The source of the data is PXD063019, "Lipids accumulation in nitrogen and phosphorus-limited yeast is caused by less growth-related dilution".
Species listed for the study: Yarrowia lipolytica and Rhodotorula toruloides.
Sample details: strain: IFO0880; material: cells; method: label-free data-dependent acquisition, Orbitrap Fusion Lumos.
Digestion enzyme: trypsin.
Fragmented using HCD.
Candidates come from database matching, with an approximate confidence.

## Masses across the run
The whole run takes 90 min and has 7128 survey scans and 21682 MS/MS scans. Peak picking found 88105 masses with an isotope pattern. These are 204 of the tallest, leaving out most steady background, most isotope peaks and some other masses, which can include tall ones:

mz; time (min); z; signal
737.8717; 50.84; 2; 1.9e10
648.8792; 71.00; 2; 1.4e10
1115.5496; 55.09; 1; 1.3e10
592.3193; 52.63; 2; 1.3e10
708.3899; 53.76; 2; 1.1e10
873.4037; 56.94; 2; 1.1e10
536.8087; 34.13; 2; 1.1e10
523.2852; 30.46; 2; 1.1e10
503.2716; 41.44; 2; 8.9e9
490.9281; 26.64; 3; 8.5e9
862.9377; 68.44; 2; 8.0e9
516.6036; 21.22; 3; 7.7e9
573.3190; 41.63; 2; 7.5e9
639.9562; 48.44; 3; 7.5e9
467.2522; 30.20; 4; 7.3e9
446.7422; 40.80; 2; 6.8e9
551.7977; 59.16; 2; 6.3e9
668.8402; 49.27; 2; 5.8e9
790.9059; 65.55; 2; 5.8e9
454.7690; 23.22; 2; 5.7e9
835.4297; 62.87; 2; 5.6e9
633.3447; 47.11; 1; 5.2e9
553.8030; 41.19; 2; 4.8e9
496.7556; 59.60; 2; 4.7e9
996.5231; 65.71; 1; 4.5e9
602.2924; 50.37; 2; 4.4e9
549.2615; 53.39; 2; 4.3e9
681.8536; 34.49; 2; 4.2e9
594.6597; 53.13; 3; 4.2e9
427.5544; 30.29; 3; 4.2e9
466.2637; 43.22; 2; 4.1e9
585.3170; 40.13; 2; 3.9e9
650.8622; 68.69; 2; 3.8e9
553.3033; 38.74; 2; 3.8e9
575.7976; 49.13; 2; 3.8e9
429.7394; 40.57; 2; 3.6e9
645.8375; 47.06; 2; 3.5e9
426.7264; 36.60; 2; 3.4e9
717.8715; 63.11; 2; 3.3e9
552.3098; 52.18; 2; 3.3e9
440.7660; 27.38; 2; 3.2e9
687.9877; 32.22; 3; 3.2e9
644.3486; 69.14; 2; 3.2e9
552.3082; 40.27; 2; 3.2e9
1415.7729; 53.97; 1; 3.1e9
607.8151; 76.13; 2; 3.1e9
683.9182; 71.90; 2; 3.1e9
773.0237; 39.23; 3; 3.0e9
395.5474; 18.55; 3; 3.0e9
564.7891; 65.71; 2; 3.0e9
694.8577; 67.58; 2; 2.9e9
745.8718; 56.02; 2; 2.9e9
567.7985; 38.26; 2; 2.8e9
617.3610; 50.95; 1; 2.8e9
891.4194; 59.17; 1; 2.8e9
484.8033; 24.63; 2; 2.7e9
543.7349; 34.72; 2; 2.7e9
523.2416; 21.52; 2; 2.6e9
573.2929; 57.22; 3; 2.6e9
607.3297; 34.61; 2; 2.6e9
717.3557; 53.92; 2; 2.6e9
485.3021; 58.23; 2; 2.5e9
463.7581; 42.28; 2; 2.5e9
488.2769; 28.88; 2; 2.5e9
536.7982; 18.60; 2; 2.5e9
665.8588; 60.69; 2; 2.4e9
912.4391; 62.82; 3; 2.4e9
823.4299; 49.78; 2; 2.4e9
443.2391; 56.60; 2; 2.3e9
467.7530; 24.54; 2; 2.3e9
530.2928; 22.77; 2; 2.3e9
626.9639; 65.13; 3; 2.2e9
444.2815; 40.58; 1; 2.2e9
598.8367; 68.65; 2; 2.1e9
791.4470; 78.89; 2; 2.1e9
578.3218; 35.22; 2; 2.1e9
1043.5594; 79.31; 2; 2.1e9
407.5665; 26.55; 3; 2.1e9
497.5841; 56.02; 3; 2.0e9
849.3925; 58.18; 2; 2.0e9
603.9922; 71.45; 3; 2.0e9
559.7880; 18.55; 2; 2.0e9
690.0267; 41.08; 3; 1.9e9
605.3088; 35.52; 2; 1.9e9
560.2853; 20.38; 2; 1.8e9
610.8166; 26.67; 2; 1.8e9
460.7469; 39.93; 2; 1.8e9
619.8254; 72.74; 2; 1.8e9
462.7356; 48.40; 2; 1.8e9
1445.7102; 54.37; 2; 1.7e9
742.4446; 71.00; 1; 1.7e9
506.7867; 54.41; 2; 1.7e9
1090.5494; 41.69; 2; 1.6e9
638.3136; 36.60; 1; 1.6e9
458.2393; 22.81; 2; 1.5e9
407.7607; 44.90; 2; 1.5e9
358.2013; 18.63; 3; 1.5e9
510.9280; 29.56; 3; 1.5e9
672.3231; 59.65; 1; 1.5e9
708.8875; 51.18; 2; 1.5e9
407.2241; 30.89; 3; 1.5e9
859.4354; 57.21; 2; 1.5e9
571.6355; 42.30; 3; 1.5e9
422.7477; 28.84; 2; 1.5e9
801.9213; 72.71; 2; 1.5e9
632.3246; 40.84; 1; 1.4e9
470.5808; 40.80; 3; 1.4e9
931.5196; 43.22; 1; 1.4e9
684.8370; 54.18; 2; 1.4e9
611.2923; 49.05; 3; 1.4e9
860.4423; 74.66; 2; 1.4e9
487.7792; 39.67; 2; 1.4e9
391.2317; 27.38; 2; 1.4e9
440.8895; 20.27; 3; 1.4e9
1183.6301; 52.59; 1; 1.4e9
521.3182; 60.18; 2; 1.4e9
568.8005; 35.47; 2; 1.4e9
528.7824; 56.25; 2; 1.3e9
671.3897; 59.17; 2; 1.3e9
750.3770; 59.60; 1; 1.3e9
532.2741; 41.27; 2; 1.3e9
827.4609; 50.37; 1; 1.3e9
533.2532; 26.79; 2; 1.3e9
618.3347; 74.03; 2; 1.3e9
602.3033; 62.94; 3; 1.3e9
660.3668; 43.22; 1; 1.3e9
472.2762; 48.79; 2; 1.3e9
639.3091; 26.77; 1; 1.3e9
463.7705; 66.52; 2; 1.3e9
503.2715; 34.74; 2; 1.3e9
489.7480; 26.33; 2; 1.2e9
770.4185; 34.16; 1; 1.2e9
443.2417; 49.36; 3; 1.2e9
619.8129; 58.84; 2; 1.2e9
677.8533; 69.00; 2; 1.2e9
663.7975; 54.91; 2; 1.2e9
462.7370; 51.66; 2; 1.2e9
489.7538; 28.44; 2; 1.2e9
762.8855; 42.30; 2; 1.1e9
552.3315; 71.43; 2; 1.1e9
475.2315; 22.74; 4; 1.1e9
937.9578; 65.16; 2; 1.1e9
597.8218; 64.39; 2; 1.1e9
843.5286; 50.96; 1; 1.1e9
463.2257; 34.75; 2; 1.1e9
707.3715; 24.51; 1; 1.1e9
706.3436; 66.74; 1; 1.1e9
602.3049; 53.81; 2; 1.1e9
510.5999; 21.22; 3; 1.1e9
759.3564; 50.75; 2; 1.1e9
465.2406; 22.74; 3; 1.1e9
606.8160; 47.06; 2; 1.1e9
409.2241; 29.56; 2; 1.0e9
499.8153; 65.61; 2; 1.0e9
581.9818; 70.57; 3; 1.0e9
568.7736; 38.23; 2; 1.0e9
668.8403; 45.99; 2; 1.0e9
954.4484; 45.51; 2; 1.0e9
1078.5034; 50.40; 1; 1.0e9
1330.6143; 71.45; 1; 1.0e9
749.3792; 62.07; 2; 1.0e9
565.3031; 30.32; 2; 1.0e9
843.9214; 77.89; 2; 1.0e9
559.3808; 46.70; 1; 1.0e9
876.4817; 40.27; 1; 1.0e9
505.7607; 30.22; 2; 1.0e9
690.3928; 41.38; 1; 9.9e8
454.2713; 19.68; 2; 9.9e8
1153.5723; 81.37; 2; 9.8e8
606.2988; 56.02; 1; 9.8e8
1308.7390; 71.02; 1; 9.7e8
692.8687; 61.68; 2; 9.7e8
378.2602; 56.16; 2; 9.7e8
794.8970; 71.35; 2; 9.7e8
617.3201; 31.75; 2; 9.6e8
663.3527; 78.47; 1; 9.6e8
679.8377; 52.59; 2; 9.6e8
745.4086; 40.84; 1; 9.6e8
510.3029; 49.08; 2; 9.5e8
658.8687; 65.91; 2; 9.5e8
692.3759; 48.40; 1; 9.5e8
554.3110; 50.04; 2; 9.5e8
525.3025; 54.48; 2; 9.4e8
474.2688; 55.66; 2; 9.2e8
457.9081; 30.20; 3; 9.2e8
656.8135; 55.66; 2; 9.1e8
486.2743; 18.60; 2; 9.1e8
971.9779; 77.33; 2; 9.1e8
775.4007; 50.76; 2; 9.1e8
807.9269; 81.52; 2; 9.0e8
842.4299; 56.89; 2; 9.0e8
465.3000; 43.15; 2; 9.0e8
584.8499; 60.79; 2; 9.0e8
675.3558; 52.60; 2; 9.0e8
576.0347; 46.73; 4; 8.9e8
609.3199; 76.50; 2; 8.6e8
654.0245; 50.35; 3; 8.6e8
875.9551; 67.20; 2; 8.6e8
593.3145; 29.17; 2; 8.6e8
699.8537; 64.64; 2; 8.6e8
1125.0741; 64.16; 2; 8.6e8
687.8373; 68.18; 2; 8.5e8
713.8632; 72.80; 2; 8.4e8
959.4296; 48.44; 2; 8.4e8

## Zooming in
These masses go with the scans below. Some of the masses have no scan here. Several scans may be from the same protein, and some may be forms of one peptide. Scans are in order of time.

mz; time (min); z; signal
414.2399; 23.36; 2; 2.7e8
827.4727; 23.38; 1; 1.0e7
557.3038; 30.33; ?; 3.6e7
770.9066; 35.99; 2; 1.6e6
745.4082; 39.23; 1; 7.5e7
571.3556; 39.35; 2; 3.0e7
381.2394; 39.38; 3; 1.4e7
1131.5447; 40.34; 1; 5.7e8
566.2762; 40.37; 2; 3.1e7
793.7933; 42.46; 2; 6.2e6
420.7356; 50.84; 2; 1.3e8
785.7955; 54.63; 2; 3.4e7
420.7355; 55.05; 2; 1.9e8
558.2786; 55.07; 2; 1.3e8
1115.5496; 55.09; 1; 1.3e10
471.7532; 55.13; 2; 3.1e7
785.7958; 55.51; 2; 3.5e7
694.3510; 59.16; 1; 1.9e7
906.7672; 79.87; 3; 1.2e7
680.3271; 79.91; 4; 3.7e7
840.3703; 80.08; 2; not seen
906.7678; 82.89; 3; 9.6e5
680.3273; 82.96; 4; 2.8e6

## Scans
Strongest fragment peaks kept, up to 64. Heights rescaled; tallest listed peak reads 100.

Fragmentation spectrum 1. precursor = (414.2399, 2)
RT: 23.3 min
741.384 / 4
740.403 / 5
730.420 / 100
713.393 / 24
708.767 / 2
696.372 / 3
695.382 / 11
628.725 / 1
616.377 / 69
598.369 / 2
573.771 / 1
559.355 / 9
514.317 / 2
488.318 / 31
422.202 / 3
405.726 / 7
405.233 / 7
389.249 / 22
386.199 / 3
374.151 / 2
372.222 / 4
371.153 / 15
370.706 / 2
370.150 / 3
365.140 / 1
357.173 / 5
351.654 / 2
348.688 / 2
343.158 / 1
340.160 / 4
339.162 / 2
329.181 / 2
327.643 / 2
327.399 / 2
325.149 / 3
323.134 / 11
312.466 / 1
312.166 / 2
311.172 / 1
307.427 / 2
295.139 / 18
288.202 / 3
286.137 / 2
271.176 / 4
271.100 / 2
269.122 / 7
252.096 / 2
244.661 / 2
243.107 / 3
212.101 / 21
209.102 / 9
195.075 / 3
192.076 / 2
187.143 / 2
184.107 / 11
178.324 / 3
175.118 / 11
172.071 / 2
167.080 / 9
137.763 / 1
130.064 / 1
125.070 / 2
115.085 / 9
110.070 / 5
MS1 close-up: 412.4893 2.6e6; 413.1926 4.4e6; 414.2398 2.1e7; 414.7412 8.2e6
Best hit: PNGAVTIR - confident
Annotation:
NG internal: 172.071
y1: 175.118
a2: 184.107
b2-NH3: 195.075
b2: 212.101
NGA internal: 243.107
y4++: 244.661
b3-NH3: 252.096
b3: 269.122
y2-NH3: 271.176
y2: 288.202
a4: 312.166
b4-NH3: 323.134
GAVT internal: 329.181
b4: 340.160
y3-NH3: 372.222
y3: 389.249
prec-H2O++: 405.233
prec-NH3++: 405.726
b5-NH3: 422.202
y4: 488.318
y5: 559.355
y6-H2O: 598.369
y6: 616.377
y7-NH3: 713.393
y7: 730.420

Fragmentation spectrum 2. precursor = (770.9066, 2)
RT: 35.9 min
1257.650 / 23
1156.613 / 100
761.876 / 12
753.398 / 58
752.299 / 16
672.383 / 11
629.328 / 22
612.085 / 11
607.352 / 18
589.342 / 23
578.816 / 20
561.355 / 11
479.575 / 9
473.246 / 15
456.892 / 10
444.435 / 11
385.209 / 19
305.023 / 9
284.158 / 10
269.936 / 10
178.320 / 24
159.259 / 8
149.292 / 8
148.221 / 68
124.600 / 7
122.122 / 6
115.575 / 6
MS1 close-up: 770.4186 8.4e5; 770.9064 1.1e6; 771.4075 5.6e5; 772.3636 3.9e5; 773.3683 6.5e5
Best hit: SPVTPASAQNTIAQR - possible
Annotation:
b3: 284.158
b4: 385.209
y11++: 578.816
y12++: 629.328
y11: 1156.613
y12: 1257.650

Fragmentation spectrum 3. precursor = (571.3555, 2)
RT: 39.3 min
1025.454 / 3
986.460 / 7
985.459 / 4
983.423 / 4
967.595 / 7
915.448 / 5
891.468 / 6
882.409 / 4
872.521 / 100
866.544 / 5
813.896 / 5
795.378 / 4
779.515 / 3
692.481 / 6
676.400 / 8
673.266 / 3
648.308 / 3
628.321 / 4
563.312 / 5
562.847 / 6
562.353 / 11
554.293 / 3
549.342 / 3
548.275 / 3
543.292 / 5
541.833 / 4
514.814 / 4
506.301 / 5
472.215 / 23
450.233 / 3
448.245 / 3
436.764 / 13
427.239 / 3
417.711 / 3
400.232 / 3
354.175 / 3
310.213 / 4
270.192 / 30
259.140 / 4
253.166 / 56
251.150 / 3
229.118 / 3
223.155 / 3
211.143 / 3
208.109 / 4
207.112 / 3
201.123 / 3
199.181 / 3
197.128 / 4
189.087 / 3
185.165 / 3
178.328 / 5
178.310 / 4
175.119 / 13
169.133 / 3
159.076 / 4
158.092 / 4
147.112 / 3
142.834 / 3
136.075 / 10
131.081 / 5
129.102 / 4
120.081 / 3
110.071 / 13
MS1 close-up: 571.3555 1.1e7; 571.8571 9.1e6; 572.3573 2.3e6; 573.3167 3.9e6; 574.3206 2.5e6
Best hit: LRPVLISSTR - confident
Annotation:
y1-NH3: 158.092
PV-CO internal: 169.133
y1: 175.119
ST internal: 189.087
PV internal: 197.128
IS internal: 201.123
b2-NH3: 253.166
y2-NH3: 259.140
b2: 270.192
PVL internal: 310.213
y8++: 436.764
y4: 450.233
y9-NH3++: 506.301
y9++: 514.814
prec-H2O++: 562.353
prec-NH3++: 562.847
y5: 563.312
y6: 676.400
b6: 692.481
b7: 779.515
b8: 866.544
y8: 872.521
b9: 967.595

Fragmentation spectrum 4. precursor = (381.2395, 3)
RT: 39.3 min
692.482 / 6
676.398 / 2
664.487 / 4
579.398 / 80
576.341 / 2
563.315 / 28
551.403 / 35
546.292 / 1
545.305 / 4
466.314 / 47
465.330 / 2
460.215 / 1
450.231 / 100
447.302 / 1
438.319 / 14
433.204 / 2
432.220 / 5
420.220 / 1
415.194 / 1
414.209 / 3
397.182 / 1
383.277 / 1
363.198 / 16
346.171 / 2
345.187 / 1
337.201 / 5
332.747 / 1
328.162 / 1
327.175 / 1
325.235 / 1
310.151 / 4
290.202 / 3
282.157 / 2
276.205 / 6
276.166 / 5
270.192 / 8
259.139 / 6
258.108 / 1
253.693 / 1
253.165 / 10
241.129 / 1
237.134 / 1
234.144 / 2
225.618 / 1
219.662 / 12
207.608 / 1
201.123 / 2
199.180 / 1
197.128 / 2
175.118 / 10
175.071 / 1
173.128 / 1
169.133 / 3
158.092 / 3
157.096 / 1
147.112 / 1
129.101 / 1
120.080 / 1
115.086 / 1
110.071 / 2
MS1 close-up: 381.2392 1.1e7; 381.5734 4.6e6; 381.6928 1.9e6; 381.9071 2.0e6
Same neutral mass as scan 3, in a different charge state and at about the same time. Recurring here: that scan's b2, b6, y1, y4, y5 and y6.
Best hit: LRPVLISSTR - confident
Annotation:
y1-NH3: 158.092
PV-CO internal: 169.133
IS-CO internal: 173.128
SS internal: 175.071
y1: 175.118
PV internal: 197.128
IS internal: 201.123
y4++: 225.618
b2-NH3: 253.165
y2-NH3: 259.139
b2: 270.192
y2: 276.166
y5++: 282.157
b5++: 290.202
y3-H2O: 345.187
y3-NH3: 346.171
y3: 363.198
y4-H2O: 432.220
y4-NH3: 433.204
a4: 438.319
y4: 450.231
b4: 466.314
y5-H2O: 545.305
y5-NH3: 546.292
a5: 551.403
y5: 563.315
b5: 579.398
a6: 664.487
y6: 676.398
b6: 692.482

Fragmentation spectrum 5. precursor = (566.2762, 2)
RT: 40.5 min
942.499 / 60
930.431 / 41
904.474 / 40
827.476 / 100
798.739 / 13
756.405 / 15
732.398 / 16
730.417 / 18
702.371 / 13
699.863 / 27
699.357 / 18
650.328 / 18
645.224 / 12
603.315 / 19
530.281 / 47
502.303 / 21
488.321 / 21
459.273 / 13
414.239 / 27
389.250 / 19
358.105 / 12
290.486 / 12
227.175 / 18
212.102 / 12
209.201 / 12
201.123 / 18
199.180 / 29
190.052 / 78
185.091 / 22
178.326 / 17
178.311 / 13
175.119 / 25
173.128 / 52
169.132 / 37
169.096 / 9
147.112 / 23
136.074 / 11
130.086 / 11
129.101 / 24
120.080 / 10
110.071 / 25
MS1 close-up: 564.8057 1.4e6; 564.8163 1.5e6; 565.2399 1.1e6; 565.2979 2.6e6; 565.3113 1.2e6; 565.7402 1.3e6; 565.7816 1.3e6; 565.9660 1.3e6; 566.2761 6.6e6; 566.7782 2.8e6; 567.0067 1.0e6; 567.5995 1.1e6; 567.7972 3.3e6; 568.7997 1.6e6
Relative to scan 1, this peptide measures about 304.07 Da heavier. Recurring here: scan 1's y1, y3, y4 and y7.
Best hit: [+42.0106]-M[+15.9949]DPNGAVTIR - confident
Annotation:
y1: 175.119
b1: 190.052
y3: 389.250
y8++: 414.239
y4: 488.321
y7: 730.417
y8: 827.476
y9: 942.499

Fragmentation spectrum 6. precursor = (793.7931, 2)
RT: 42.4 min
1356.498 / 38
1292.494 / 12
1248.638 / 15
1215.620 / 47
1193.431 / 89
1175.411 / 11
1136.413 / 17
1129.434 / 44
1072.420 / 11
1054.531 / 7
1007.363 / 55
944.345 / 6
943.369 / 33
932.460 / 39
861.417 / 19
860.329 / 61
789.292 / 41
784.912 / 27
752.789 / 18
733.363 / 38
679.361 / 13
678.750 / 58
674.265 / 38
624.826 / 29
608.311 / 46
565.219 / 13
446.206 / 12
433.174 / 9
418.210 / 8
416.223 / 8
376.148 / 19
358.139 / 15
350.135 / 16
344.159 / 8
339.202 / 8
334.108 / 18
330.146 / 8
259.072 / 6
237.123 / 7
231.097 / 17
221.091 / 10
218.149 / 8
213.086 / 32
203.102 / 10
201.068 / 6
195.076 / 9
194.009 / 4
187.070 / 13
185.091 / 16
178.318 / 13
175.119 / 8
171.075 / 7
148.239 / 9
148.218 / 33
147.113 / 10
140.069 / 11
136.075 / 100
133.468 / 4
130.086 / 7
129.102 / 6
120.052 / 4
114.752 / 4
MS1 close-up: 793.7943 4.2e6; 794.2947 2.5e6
Best hit: ETYGEM[+15.9949]ADC[+125.0477]C[+125.0477]AK - confident
Annotation:
y1-H2O: 129.102
y1-NH3: 130.086
immonium Y: 136.075
y1: 147.113
GE internal: 187.070
a2: 203.102
b2-H2O: 213.086
y2: 218.149
YG internal: 221.091
b2: 231.097
GEM[+15.9949] internal: 334.108
YGE internal: 350.135
b3-H2O: 376.148
b4-H2O: 433.174
y3: 446.206
y4: 674.265
y10++: 678.750
y5: 789.292
y6: 860.329
y7-CH4SO: 943.369
y7: 1007.363
y9-CH4SO: 1129.434
y8: 1136.413
y9-H2O: 1175.411
y9: 1193.431
y10-CH4SO: 1292.494
y10: 1356.498

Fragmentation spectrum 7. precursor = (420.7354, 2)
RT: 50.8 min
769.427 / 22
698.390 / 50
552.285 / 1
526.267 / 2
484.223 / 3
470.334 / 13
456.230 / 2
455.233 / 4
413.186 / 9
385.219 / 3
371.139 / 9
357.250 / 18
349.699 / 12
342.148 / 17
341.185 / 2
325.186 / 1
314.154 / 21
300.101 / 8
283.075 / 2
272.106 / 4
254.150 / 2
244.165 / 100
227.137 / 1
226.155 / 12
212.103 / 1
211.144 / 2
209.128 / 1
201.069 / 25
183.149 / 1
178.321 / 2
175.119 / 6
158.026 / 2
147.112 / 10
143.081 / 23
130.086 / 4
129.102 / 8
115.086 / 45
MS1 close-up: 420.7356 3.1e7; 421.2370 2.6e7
Best hit: AAC[+125.0477]LLPK - confident
Annotation:
a2: 115.086
y1-H2O: 129.102
y1-NH3: 130.086
b2: 143.081
y1: 147.112
LP-CO internal: 183.149
LP internal: 211.144
y2-H2O: 226.155
y2-NH3: 227.137
y2: 244.165
AC[+125.0477]-CO internal: 272.106
AC[+125.0477] internal: 300.101
C[+125.0477]L-CO internal: 314.154
y5-NH3++: 341.185
C[+125.0477]L internal: 342.148
y5++: 349.699
y3: 357.250
b3: 371.139
y6++: 385.219
AC[+125.0477]L internal: 413.186
C[+125.0477]LL internal: 455.233
a4: 456.230
y4: 470.334
b4: 484.223
AC[+125.0477]LL internal: 526.267
C[+125.0477]LLP internal: 552.285
y5: 698.390
y6: 769.427

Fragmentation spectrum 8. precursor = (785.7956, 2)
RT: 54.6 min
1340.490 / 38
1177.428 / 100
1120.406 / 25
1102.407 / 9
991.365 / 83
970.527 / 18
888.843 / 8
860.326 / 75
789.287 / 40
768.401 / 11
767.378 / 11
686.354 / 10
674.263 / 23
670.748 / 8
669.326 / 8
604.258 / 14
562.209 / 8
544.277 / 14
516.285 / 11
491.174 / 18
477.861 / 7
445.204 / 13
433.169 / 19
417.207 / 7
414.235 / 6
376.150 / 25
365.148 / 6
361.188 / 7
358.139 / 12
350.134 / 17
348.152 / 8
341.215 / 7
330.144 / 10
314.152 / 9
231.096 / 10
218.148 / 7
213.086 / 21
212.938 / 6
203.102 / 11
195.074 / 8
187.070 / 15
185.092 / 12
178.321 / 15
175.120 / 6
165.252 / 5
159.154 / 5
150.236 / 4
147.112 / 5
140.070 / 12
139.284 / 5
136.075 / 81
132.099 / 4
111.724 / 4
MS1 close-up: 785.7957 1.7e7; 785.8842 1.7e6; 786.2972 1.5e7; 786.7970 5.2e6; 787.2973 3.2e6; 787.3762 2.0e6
Relative to scan 6, this peptide measures about 15.99 Da lighter. Recurring here: that scan's b2, y1, y2, y4, y5 and y6. Shifted by that mass, divided by the ion's charge: scan 6's y7 to 991.365, y8 to 1120.406, y9 to 1177.428, y10 to 1340.490, y10++ to 670.748.
Best hit: ETYGEMADC[+125.0477]C[+125.0477]AK - confident
Annotation:
immonium Y: 136.075
y1: 147.112
GE internal: 187.070
a2: 203.102
b2-H2O: 213.086
y2: 218.148
b2: 231.096
YGE internal: 350.134
b3-H2O: 376.150
b4-H2O: 433.169
b5-H2O: 562.209
y10++: 670.748
y4: 674.263
y5: 789.287
y6: 860.326
y7: 991.365
y8: 1120.406
y9: 1177.428
y10: 1340.490

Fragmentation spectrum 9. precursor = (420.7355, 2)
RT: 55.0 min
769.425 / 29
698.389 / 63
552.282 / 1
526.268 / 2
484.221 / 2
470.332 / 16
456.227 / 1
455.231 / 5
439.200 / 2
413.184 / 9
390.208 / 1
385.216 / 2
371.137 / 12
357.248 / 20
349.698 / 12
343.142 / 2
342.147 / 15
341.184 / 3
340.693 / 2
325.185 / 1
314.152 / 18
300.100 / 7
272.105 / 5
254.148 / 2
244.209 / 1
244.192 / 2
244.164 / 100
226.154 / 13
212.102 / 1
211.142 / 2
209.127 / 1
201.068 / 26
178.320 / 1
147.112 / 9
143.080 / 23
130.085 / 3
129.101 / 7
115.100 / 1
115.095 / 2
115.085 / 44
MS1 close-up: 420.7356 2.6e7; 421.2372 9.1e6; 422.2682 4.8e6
The same precursor as scan 7, but 4 min later. Shared peaks include that scan's y1, y2, y3, y4, y5, y5++, y6 and y6++.
Best hit: AAC[+125.0477]LLPK - confident
Annotation:
a2: 115.085
y1-H2O: 129.101
y1-NH3: 130.085
b2: 143.080
y1: 147.112
LP internal: 211.142
y2-H2O: 226.154
y2: 244.164
AC[+125.0477]-CO internal: 272.105
AC[+125.0477] internal: 300.100
C[+125.0477]L-CO internal: 314.152
y5-NH3++: 341.184
C[+125.0477]L internal: 342.147
a3: 343.142
y5++: 349.698
y3: 357.248
b3: 371.137
y6++: 385.216
AC[+125.0477]L internal: 413.184
C[+125.0477]LL internal: 455.231
a4: 456.227
y4: 470.332
b4: 484.221
AC[+125.0477]LL internal: 526.268
C[+125.0477]LLP internal: 552.282
y5: 698.389
y6: 769.425

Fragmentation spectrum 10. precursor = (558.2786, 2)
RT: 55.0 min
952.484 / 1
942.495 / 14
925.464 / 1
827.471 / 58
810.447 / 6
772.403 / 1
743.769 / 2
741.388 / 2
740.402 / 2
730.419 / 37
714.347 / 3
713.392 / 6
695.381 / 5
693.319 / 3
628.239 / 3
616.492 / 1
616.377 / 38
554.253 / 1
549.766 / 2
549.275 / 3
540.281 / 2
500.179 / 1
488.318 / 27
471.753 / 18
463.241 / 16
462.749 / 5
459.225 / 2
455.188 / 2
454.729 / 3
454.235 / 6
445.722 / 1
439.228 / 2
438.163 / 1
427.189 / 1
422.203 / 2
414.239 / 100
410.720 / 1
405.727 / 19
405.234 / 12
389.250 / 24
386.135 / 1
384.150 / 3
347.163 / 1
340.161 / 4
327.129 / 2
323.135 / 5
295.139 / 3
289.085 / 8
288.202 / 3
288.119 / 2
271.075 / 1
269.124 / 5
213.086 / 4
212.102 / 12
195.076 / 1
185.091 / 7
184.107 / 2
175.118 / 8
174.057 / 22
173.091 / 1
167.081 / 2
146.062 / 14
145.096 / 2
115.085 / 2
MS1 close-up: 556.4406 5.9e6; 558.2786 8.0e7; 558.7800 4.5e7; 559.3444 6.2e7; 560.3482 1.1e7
Relative to scan 5, the neutral mass is about 16.00 Da lighter. The peaks in common include that scan's y1, y3, y4, y7, y8, y8++ and y9. Shifted by that mass: scan 5's b1 to 174.057.
Best hit: [+42.0106]-MDPNGAVTIR - confident
Annotation:
a1: 146.062
b1: 174.057
y1: 175.118
PN-CO internal: 184.107
DP-CO internal: 185.091
PN internal: 212.102
DP internal: 213.086
PNG internal: 269.124
b2-H2O: 271.075
y2: 288.202
b2: 289.085
DPN internal: 327.129
PNGA internal: 340.161
DPNG internal: 384.150
b3: 386.135
y3: 389.250
y8-H2O++: 405.234
y8-NH3++: 405.727
y8++: 414.239
PNGAV internal: 439.228
y9-H2O++: 462.749
y9-NH3++: 463.241
y9++: 471.753
y4: 488.318
b4: 500.179
prec-H2O++: 549.275
prec-NH3++: 549.766
y6: 616.377
b6: 628.239
y7-NH3: 713.392
y7: 730.419
y8-NH3: 810.447
y8: 827.471
y9-NH3: 925.464
y9: 942.495

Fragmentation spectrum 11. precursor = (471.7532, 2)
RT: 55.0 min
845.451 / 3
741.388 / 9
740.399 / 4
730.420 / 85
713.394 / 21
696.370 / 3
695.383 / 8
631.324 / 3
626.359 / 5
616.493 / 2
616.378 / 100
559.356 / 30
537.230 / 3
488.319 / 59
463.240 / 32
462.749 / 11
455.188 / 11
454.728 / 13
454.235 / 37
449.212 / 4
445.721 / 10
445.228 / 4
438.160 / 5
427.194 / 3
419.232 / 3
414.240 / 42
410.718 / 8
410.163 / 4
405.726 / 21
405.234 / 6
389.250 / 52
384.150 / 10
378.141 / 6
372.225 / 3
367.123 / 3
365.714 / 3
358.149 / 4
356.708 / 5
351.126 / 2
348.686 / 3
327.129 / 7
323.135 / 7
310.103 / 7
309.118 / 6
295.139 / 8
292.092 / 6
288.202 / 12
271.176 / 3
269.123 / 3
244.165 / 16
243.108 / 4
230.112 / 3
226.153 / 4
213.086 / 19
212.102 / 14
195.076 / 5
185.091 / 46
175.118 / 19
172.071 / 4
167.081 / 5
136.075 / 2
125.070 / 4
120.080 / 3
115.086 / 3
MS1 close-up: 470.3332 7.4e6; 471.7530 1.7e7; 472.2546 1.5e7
Against scan 1, this peptide measures about 115.03 Da heavier. Shared peaks include that scan's y1, y2, y3, y4, y5, y6 and y7. Shifted by that mass: scan 1's b2 to 327.129 (b3 here), b3 to 384.150 (b4 here), b4 to 455.188 (b5 here).
Best hit: DPNGAVTIR - confident
Annotation:
NG internal: 172.071
y1: 175.118
a2: 185.091
b2-H2O: 195.076
PN internal: 212.102
b2: 213.086
NGA internal: 243.108
PNG internal: 269.123
y2-NH3: 271.176
y2: 288.202
b3-H2O: 309.118
b3-NH3: 310.103
b3: 327.129
y7-H2O++: 356.708
y7++: 365.714
b4-NH3: 367.123
y3-NH3: 372.225
b4: 384.150
y3: 389.250
y8-H2O++: 405.234
y8-NH3++: 405.726
y8++: 414.240
a5: 427.194
b5-NH3: 438.160
b5: 455.188
prec-H2O++: 462.749
prec-NH3++: 463.240
y4: 488.319
b6-NH3: 537.230
y5: 559.356
y6: 616.378
y7-NH3: 713.394
y7: 730.420

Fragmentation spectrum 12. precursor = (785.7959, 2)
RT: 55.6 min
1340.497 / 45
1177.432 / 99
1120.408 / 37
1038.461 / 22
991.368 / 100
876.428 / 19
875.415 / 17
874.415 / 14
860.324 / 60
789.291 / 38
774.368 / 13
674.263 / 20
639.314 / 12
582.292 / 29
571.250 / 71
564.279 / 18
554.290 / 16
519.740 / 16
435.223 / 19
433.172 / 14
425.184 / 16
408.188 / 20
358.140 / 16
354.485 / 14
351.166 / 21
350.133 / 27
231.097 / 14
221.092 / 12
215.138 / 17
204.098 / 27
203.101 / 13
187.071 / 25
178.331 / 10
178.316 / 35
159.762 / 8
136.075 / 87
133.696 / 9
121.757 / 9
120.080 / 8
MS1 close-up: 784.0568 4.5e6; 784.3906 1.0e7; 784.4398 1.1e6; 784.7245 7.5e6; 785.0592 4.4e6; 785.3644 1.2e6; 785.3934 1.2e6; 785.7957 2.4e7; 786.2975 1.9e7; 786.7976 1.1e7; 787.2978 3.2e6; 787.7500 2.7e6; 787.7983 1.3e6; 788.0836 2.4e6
The same precursor as scan 8. Shared peaks include scan 8's b2, y4, y5, y6, y7, y8, y9 and y10.
Best hit: ETYGEMADC[+125.0477]C[+125.0477]AK - confident
Annotation:
immonium Y: 136.075
GE internal: 187.071
a2: 203.101
YG internal: 221.092
b2: 231.097
YGE internal: 350.133
b4-H2O: 433.172
y4: 674.263
y5: 789.291
y6: 860.324
y7: 991.368
y8: 1120.408
y9: 1177.432
y10: 1340.497

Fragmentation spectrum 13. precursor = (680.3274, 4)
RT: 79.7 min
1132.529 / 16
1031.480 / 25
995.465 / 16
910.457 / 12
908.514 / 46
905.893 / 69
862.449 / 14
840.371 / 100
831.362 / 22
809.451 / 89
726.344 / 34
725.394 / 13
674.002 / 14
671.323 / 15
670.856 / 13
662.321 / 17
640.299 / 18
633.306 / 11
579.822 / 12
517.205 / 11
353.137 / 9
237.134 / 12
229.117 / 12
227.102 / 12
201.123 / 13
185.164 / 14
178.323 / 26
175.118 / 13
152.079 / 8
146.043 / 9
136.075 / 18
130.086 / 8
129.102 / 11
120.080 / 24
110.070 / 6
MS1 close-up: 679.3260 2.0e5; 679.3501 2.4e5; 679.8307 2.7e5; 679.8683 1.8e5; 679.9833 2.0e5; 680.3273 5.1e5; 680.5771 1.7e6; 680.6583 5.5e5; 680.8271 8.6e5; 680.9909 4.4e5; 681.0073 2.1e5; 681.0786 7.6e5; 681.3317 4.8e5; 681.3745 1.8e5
Best hit: LVRPEVDVMC[+125.0477]TAFHDNEETFLK - probable
Annotation:
immonium H: 110.070
immonium F: 120.080
y1-H2O: 129.102
y1-NH3: 130.086
a2: 185.164
EV-CO internal: 201.123
PE internal: 227.102
EV internal: 229.117
y10++: 640.299
y12++: 726.344
b7: 809.451
y13-H2O++: 831.362
y13++: 840.371
y14++: 905.893
b8: 908.514
y8: 995.465
y9: 1132.529

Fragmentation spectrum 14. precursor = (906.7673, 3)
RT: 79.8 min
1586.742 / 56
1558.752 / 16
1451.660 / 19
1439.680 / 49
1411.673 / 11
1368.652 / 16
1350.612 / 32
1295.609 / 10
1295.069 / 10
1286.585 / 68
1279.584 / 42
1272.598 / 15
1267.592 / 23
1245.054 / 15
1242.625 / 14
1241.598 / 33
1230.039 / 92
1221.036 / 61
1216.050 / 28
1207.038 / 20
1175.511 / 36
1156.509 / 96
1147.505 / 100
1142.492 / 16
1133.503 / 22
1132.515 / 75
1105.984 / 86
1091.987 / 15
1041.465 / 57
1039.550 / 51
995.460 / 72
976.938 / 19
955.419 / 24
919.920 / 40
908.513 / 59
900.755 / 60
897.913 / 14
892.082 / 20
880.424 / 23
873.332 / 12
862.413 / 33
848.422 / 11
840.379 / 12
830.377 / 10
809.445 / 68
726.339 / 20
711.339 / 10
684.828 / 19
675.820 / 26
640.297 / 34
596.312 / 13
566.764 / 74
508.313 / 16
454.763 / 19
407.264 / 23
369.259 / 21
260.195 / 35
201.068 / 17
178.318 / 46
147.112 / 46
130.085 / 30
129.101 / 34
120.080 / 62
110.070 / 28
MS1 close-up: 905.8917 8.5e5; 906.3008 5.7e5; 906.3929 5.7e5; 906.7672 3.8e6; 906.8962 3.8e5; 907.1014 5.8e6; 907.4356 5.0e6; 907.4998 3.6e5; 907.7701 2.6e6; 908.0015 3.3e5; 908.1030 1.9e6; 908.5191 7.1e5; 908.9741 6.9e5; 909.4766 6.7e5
Same neutral mass as scan 13, in a different charge state and at about the same time. The peaks in common include that scan's b7, b8, y8, y9, y10++ and y12++.
Best hit: LVRPEVDVMC[+125.0477]TAFHDNEETFLK - confident
Annotation:
immonium H: 110.070
immonium F: 120.080
y1-H2O: 129.101
y1-NH3: 130.085
y1: 147.112
y2: 260.195
b3: 369.259
y3: 407.264
b8++: 454.763
y4: 508.313
y9++: 566.764
y10++: 640.297
y11++: 675.820
b11++: 684.828
b12-H2O++: 711.339
y12++: 726.339
b7: 809.445
b14++: 862.413
y7: 880.424
prec-H2O+++: 900.755
b8: 908.513
b15++: 919.920
y15++: 955.419
b16++: 976.938
y8: 995.460
b9: 1039.550
b17++: 1041.465
b18++: 1105.984
y9: 1132.515
b19-H2O++: 1147.505
b19++: 1156.509
y19++: 1175.511
b20-H2O++: 1221.036
b20++: 1230.039
y20-NH3++: 1245.054
b10: 1267.592
y10: 1279.584
b21++: 1286.585
y11: 1350.612
b11: 1368.652
b12: 1439.680
y12: 1451.660
a13: 1558.752
b13: 1586.742

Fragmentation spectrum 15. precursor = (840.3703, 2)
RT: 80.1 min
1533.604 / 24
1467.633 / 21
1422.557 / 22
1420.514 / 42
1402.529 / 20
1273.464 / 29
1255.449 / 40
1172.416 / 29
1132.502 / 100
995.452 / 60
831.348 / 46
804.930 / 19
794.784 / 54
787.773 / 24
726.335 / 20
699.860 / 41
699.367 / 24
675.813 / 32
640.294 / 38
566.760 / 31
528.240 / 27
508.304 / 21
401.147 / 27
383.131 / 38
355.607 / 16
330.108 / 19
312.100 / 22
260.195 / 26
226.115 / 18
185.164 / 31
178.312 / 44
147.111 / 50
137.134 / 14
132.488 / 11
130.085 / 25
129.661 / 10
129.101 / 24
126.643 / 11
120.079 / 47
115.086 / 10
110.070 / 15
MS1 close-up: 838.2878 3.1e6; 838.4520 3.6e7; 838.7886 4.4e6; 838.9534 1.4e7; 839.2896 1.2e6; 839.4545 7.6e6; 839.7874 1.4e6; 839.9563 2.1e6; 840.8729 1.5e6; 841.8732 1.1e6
Against scan 14, the neutral mass is about 1038.55 Da lighter. The peaks in common include scan 14's y2, y4, y8, y9, y9++, y10++, y11++ and y12++.
Best hit: C[+125.0477]TAFHDNEETFLK - confident
Annotation:
immonium H: 110.070
immonium F: 120.079
y1-H2O: 129.101
y1-NH3: 130.085
y1: 147.111
y2: 260.195
b2-H2O: 312.100
b2: 330.108
b3-H2O: 383.131
b3: 401.147
y4: 508.304
y9++: 566.760
y10++: 640.294
y11++: 675.813
y12++: 726.335
prec-H2O++: 831.348
y8: 995.452
y9: 1132.502
b9: 1172.416
b10-H2O: 1255.449
b10: 1273.464
b11-H2O: 1402.529
b11: 1420.514
b12: 1533.604

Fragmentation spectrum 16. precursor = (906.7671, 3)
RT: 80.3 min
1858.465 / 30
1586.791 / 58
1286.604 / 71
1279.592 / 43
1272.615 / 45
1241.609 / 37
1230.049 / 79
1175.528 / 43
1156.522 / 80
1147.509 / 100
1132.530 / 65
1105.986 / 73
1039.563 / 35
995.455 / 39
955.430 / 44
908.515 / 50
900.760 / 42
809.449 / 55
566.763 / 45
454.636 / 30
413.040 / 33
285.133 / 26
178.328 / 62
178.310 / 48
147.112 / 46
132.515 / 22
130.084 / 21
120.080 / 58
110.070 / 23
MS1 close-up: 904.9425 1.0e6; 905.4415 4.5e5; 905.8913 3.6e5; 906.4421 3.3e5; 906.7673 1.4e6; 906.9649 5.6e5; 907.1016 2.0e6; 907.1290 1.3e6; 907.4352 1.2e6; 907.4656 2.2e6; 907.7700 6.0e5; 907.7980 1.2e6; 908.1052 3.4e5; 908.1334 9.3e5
Same precursor as scan 14 and at about the same time. The peaks in common include scan 14's b21++, y1, y8, y9, y9++, y10, y15++ and y19++.
Best hit: LVRPEVDVMC[+125.0477]TAFHDNEETFLK - confident
Annotation:
immonium H: 110.070
immonium F: 120.080
y1-NH3: 130.084
y1: 147.112
FH internal: 285.133
y9++: 566.763
b7: 809.449
prec-H2O+++: 900.760
b8: 908.515
y15++: 955.430
y8: 995.455
b9: 1039.563
b18++: 1105.986
y9: 1132.530
b19-H2O++: 1147.509
b19++: 1156.522
y19++: 1175.528
b20++: 1230.049
y10: 1279.592
b21++: 1286.604
b13: 1586.791

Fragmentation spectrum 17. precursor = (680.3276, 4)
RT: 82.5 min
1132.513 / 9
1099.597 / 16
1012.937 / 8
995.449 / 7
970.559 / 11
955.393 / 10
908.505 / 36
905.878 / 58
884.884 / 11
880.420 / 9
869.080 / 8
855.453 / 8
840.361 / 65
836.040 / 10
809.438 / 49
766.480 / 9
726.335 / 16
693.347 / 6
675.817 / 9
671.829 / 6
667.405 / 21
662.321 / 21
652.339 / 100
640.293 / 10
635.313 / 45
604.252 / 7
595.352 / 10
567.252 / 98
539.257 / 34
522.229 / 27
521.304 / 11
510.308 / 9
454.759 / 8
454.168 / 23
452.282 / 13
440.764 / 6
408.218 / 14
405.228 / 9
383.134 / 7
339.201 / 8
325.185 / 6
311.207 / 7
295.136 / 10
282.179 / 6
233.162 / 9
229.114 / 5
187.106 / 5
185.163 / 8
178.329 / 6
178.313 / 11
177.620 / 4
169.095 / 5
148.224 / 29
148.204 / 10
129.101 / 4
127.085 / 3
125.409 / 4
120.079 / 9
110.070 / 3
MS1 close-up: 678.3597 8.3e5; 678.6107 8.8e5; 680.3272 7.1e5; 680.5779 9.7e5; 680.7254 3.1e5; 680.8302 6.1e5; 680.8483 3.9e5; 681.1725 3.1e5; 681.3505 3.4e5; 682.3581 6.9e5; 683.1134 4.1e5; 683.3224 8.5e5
The same precursor as scan 13, but 3 min later. The peaks in common include that scan's b7, b8, y8, y9, y10++, y12++, y13++ and y14++.
Best hit: LVRPEVDVMC[+125.0477]TAFHDNEETFLK - confident
Annotation:
immonium H: 110.070
immonium F: 120.079
y1-H2O: 129.101
a2: 185.163
b6-NH3++: 339.201
b7++: 405.228
b8++: 454.759
b5: 595.352
y14+++: 604.252
y10++: 640.293
y11++: 675.817
y12++: 726.335
b7: 809.438
y20+++: 836.040
y13++: 840.361
y21+++: 869.080
y7: 880.420
y14++: 905.878
b8: 908.505
y8: 995.449
y16++: 1012.937
y9: 1132.513
Looks chimeric with: LFEGFVPIVNPK [z=2] - y6 667.405, b6 693.347, y9 970.559, y10 1099.597

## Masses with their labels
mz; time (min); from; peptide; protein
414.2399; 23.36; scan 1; PNGAVTIR; RHTO0S01e07228g1_1 (A0A061AKE7)
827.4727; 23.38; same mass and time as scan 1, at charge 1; PNGAVTIR; RHTO0S01e07228g1_1 (A0A061AKE7)
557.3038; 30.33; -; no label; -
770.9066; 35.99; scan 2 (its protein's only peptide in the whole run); SPVTPASAQNTIAQR (only a guess); Proteophosphoglycan ppg4 (A0A2T0ABV2), if the peptide is right (rests on one peptide)
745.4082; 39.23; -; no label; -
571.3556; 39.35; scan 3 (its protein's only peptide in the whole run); LRPVLISSTR; Mitochondrial fission process protein 1 (A0A0K3CIC9) (rests on one peptide)
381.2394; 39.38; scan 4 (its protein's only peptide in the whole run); LRPVLISSTR; Mitochondrial fission process protein 1 (A0A0K3CIC9) (rests on one peptide)
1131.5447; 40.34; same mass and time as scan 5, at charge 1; [+42.0106]-M[+15.9949]DPNGAVTIR; RHTO0S01e07228g1_1 (A0A061AKE7)
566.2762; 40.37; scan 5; [+42.0106]-M[+15.9949]DPNGAVTIR; RHTO0S01e07228g1_1 (A0A061AKE7)
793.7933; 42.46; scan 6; ETYGEM[+15.9949]ADC[+125.0477]C[+125.0477]AK; ALB of Homo sapiens, a contaminant
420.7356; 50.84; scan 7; AAC[+125.0477]LLPK; ALB of Homo sapiens, a contaminant
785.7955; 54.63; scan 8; ETYGEMADC[+125.0477]C[+125.0477]AK; ALB of Homo sapiens, a contaminant
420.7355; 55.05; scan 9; AAC[+125.0477]LLPK; ALB of Homo sapiens, a contaminant
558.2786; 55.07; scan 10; [+42.0106]-MDPNGAVTIR; RHTO0S01e07228g1_1 (A0A061AKE7)
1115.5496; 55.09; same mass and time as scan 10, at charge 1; [+42.0106]-MDPNGAVTIR; RHTO0S01e07228g1_1 (A0A061AKE7)
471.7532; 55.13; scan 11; DPNGAVTIR; RHTO0S01e07228g1_1 (A0A061AKE7)
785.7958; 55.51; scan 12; ETYGEMADC[+125.0477]C[+125.0477]AK; ALB of Homo sapiens, a contaminant
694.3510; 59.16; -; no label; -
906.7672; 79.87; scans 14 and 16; LVRPEVDVMC[+125.0477]TAFHDNEETFLK; ALB of Homo sapiens, a contaminant
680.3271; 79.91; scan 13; LVRPEVDVMC[+125.0477]TAFHDNEETFLK; ALB of Homo sapiens, a contaminant
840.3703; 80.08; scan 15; C[+125.0477]TAFHDNEETFLK; ALB of Homo sapiens, a contaminant
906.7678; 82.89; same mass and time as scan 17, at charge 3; LVRPEVDVMC[+125.0477]TAFHDNEETFLK; ALB of Homo sapiens, a contaminant
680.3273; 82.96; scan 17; LVRPEVDVMC[+125.0477]TAFHDNEETFLK; ALB of Homo sapiens, a contaminant

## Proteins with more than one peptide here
- Scans 1, 5, 10 and 11: 3 peptides of RHTO0S01e07228g1_1 (AAT19DRAFT_9351, A0A061AKE7). These scans cover residues 1-10 of its 134 residues.
- Scans 6, 7, 8, 9, 12, 13, 14, 15, 16 and 17: 4 peptides of Albumin (ALB, P02768, Homo sapiens), a common contaminant. These scans cover residues 106-117, 139-160 and 199-205 of its 609 residues.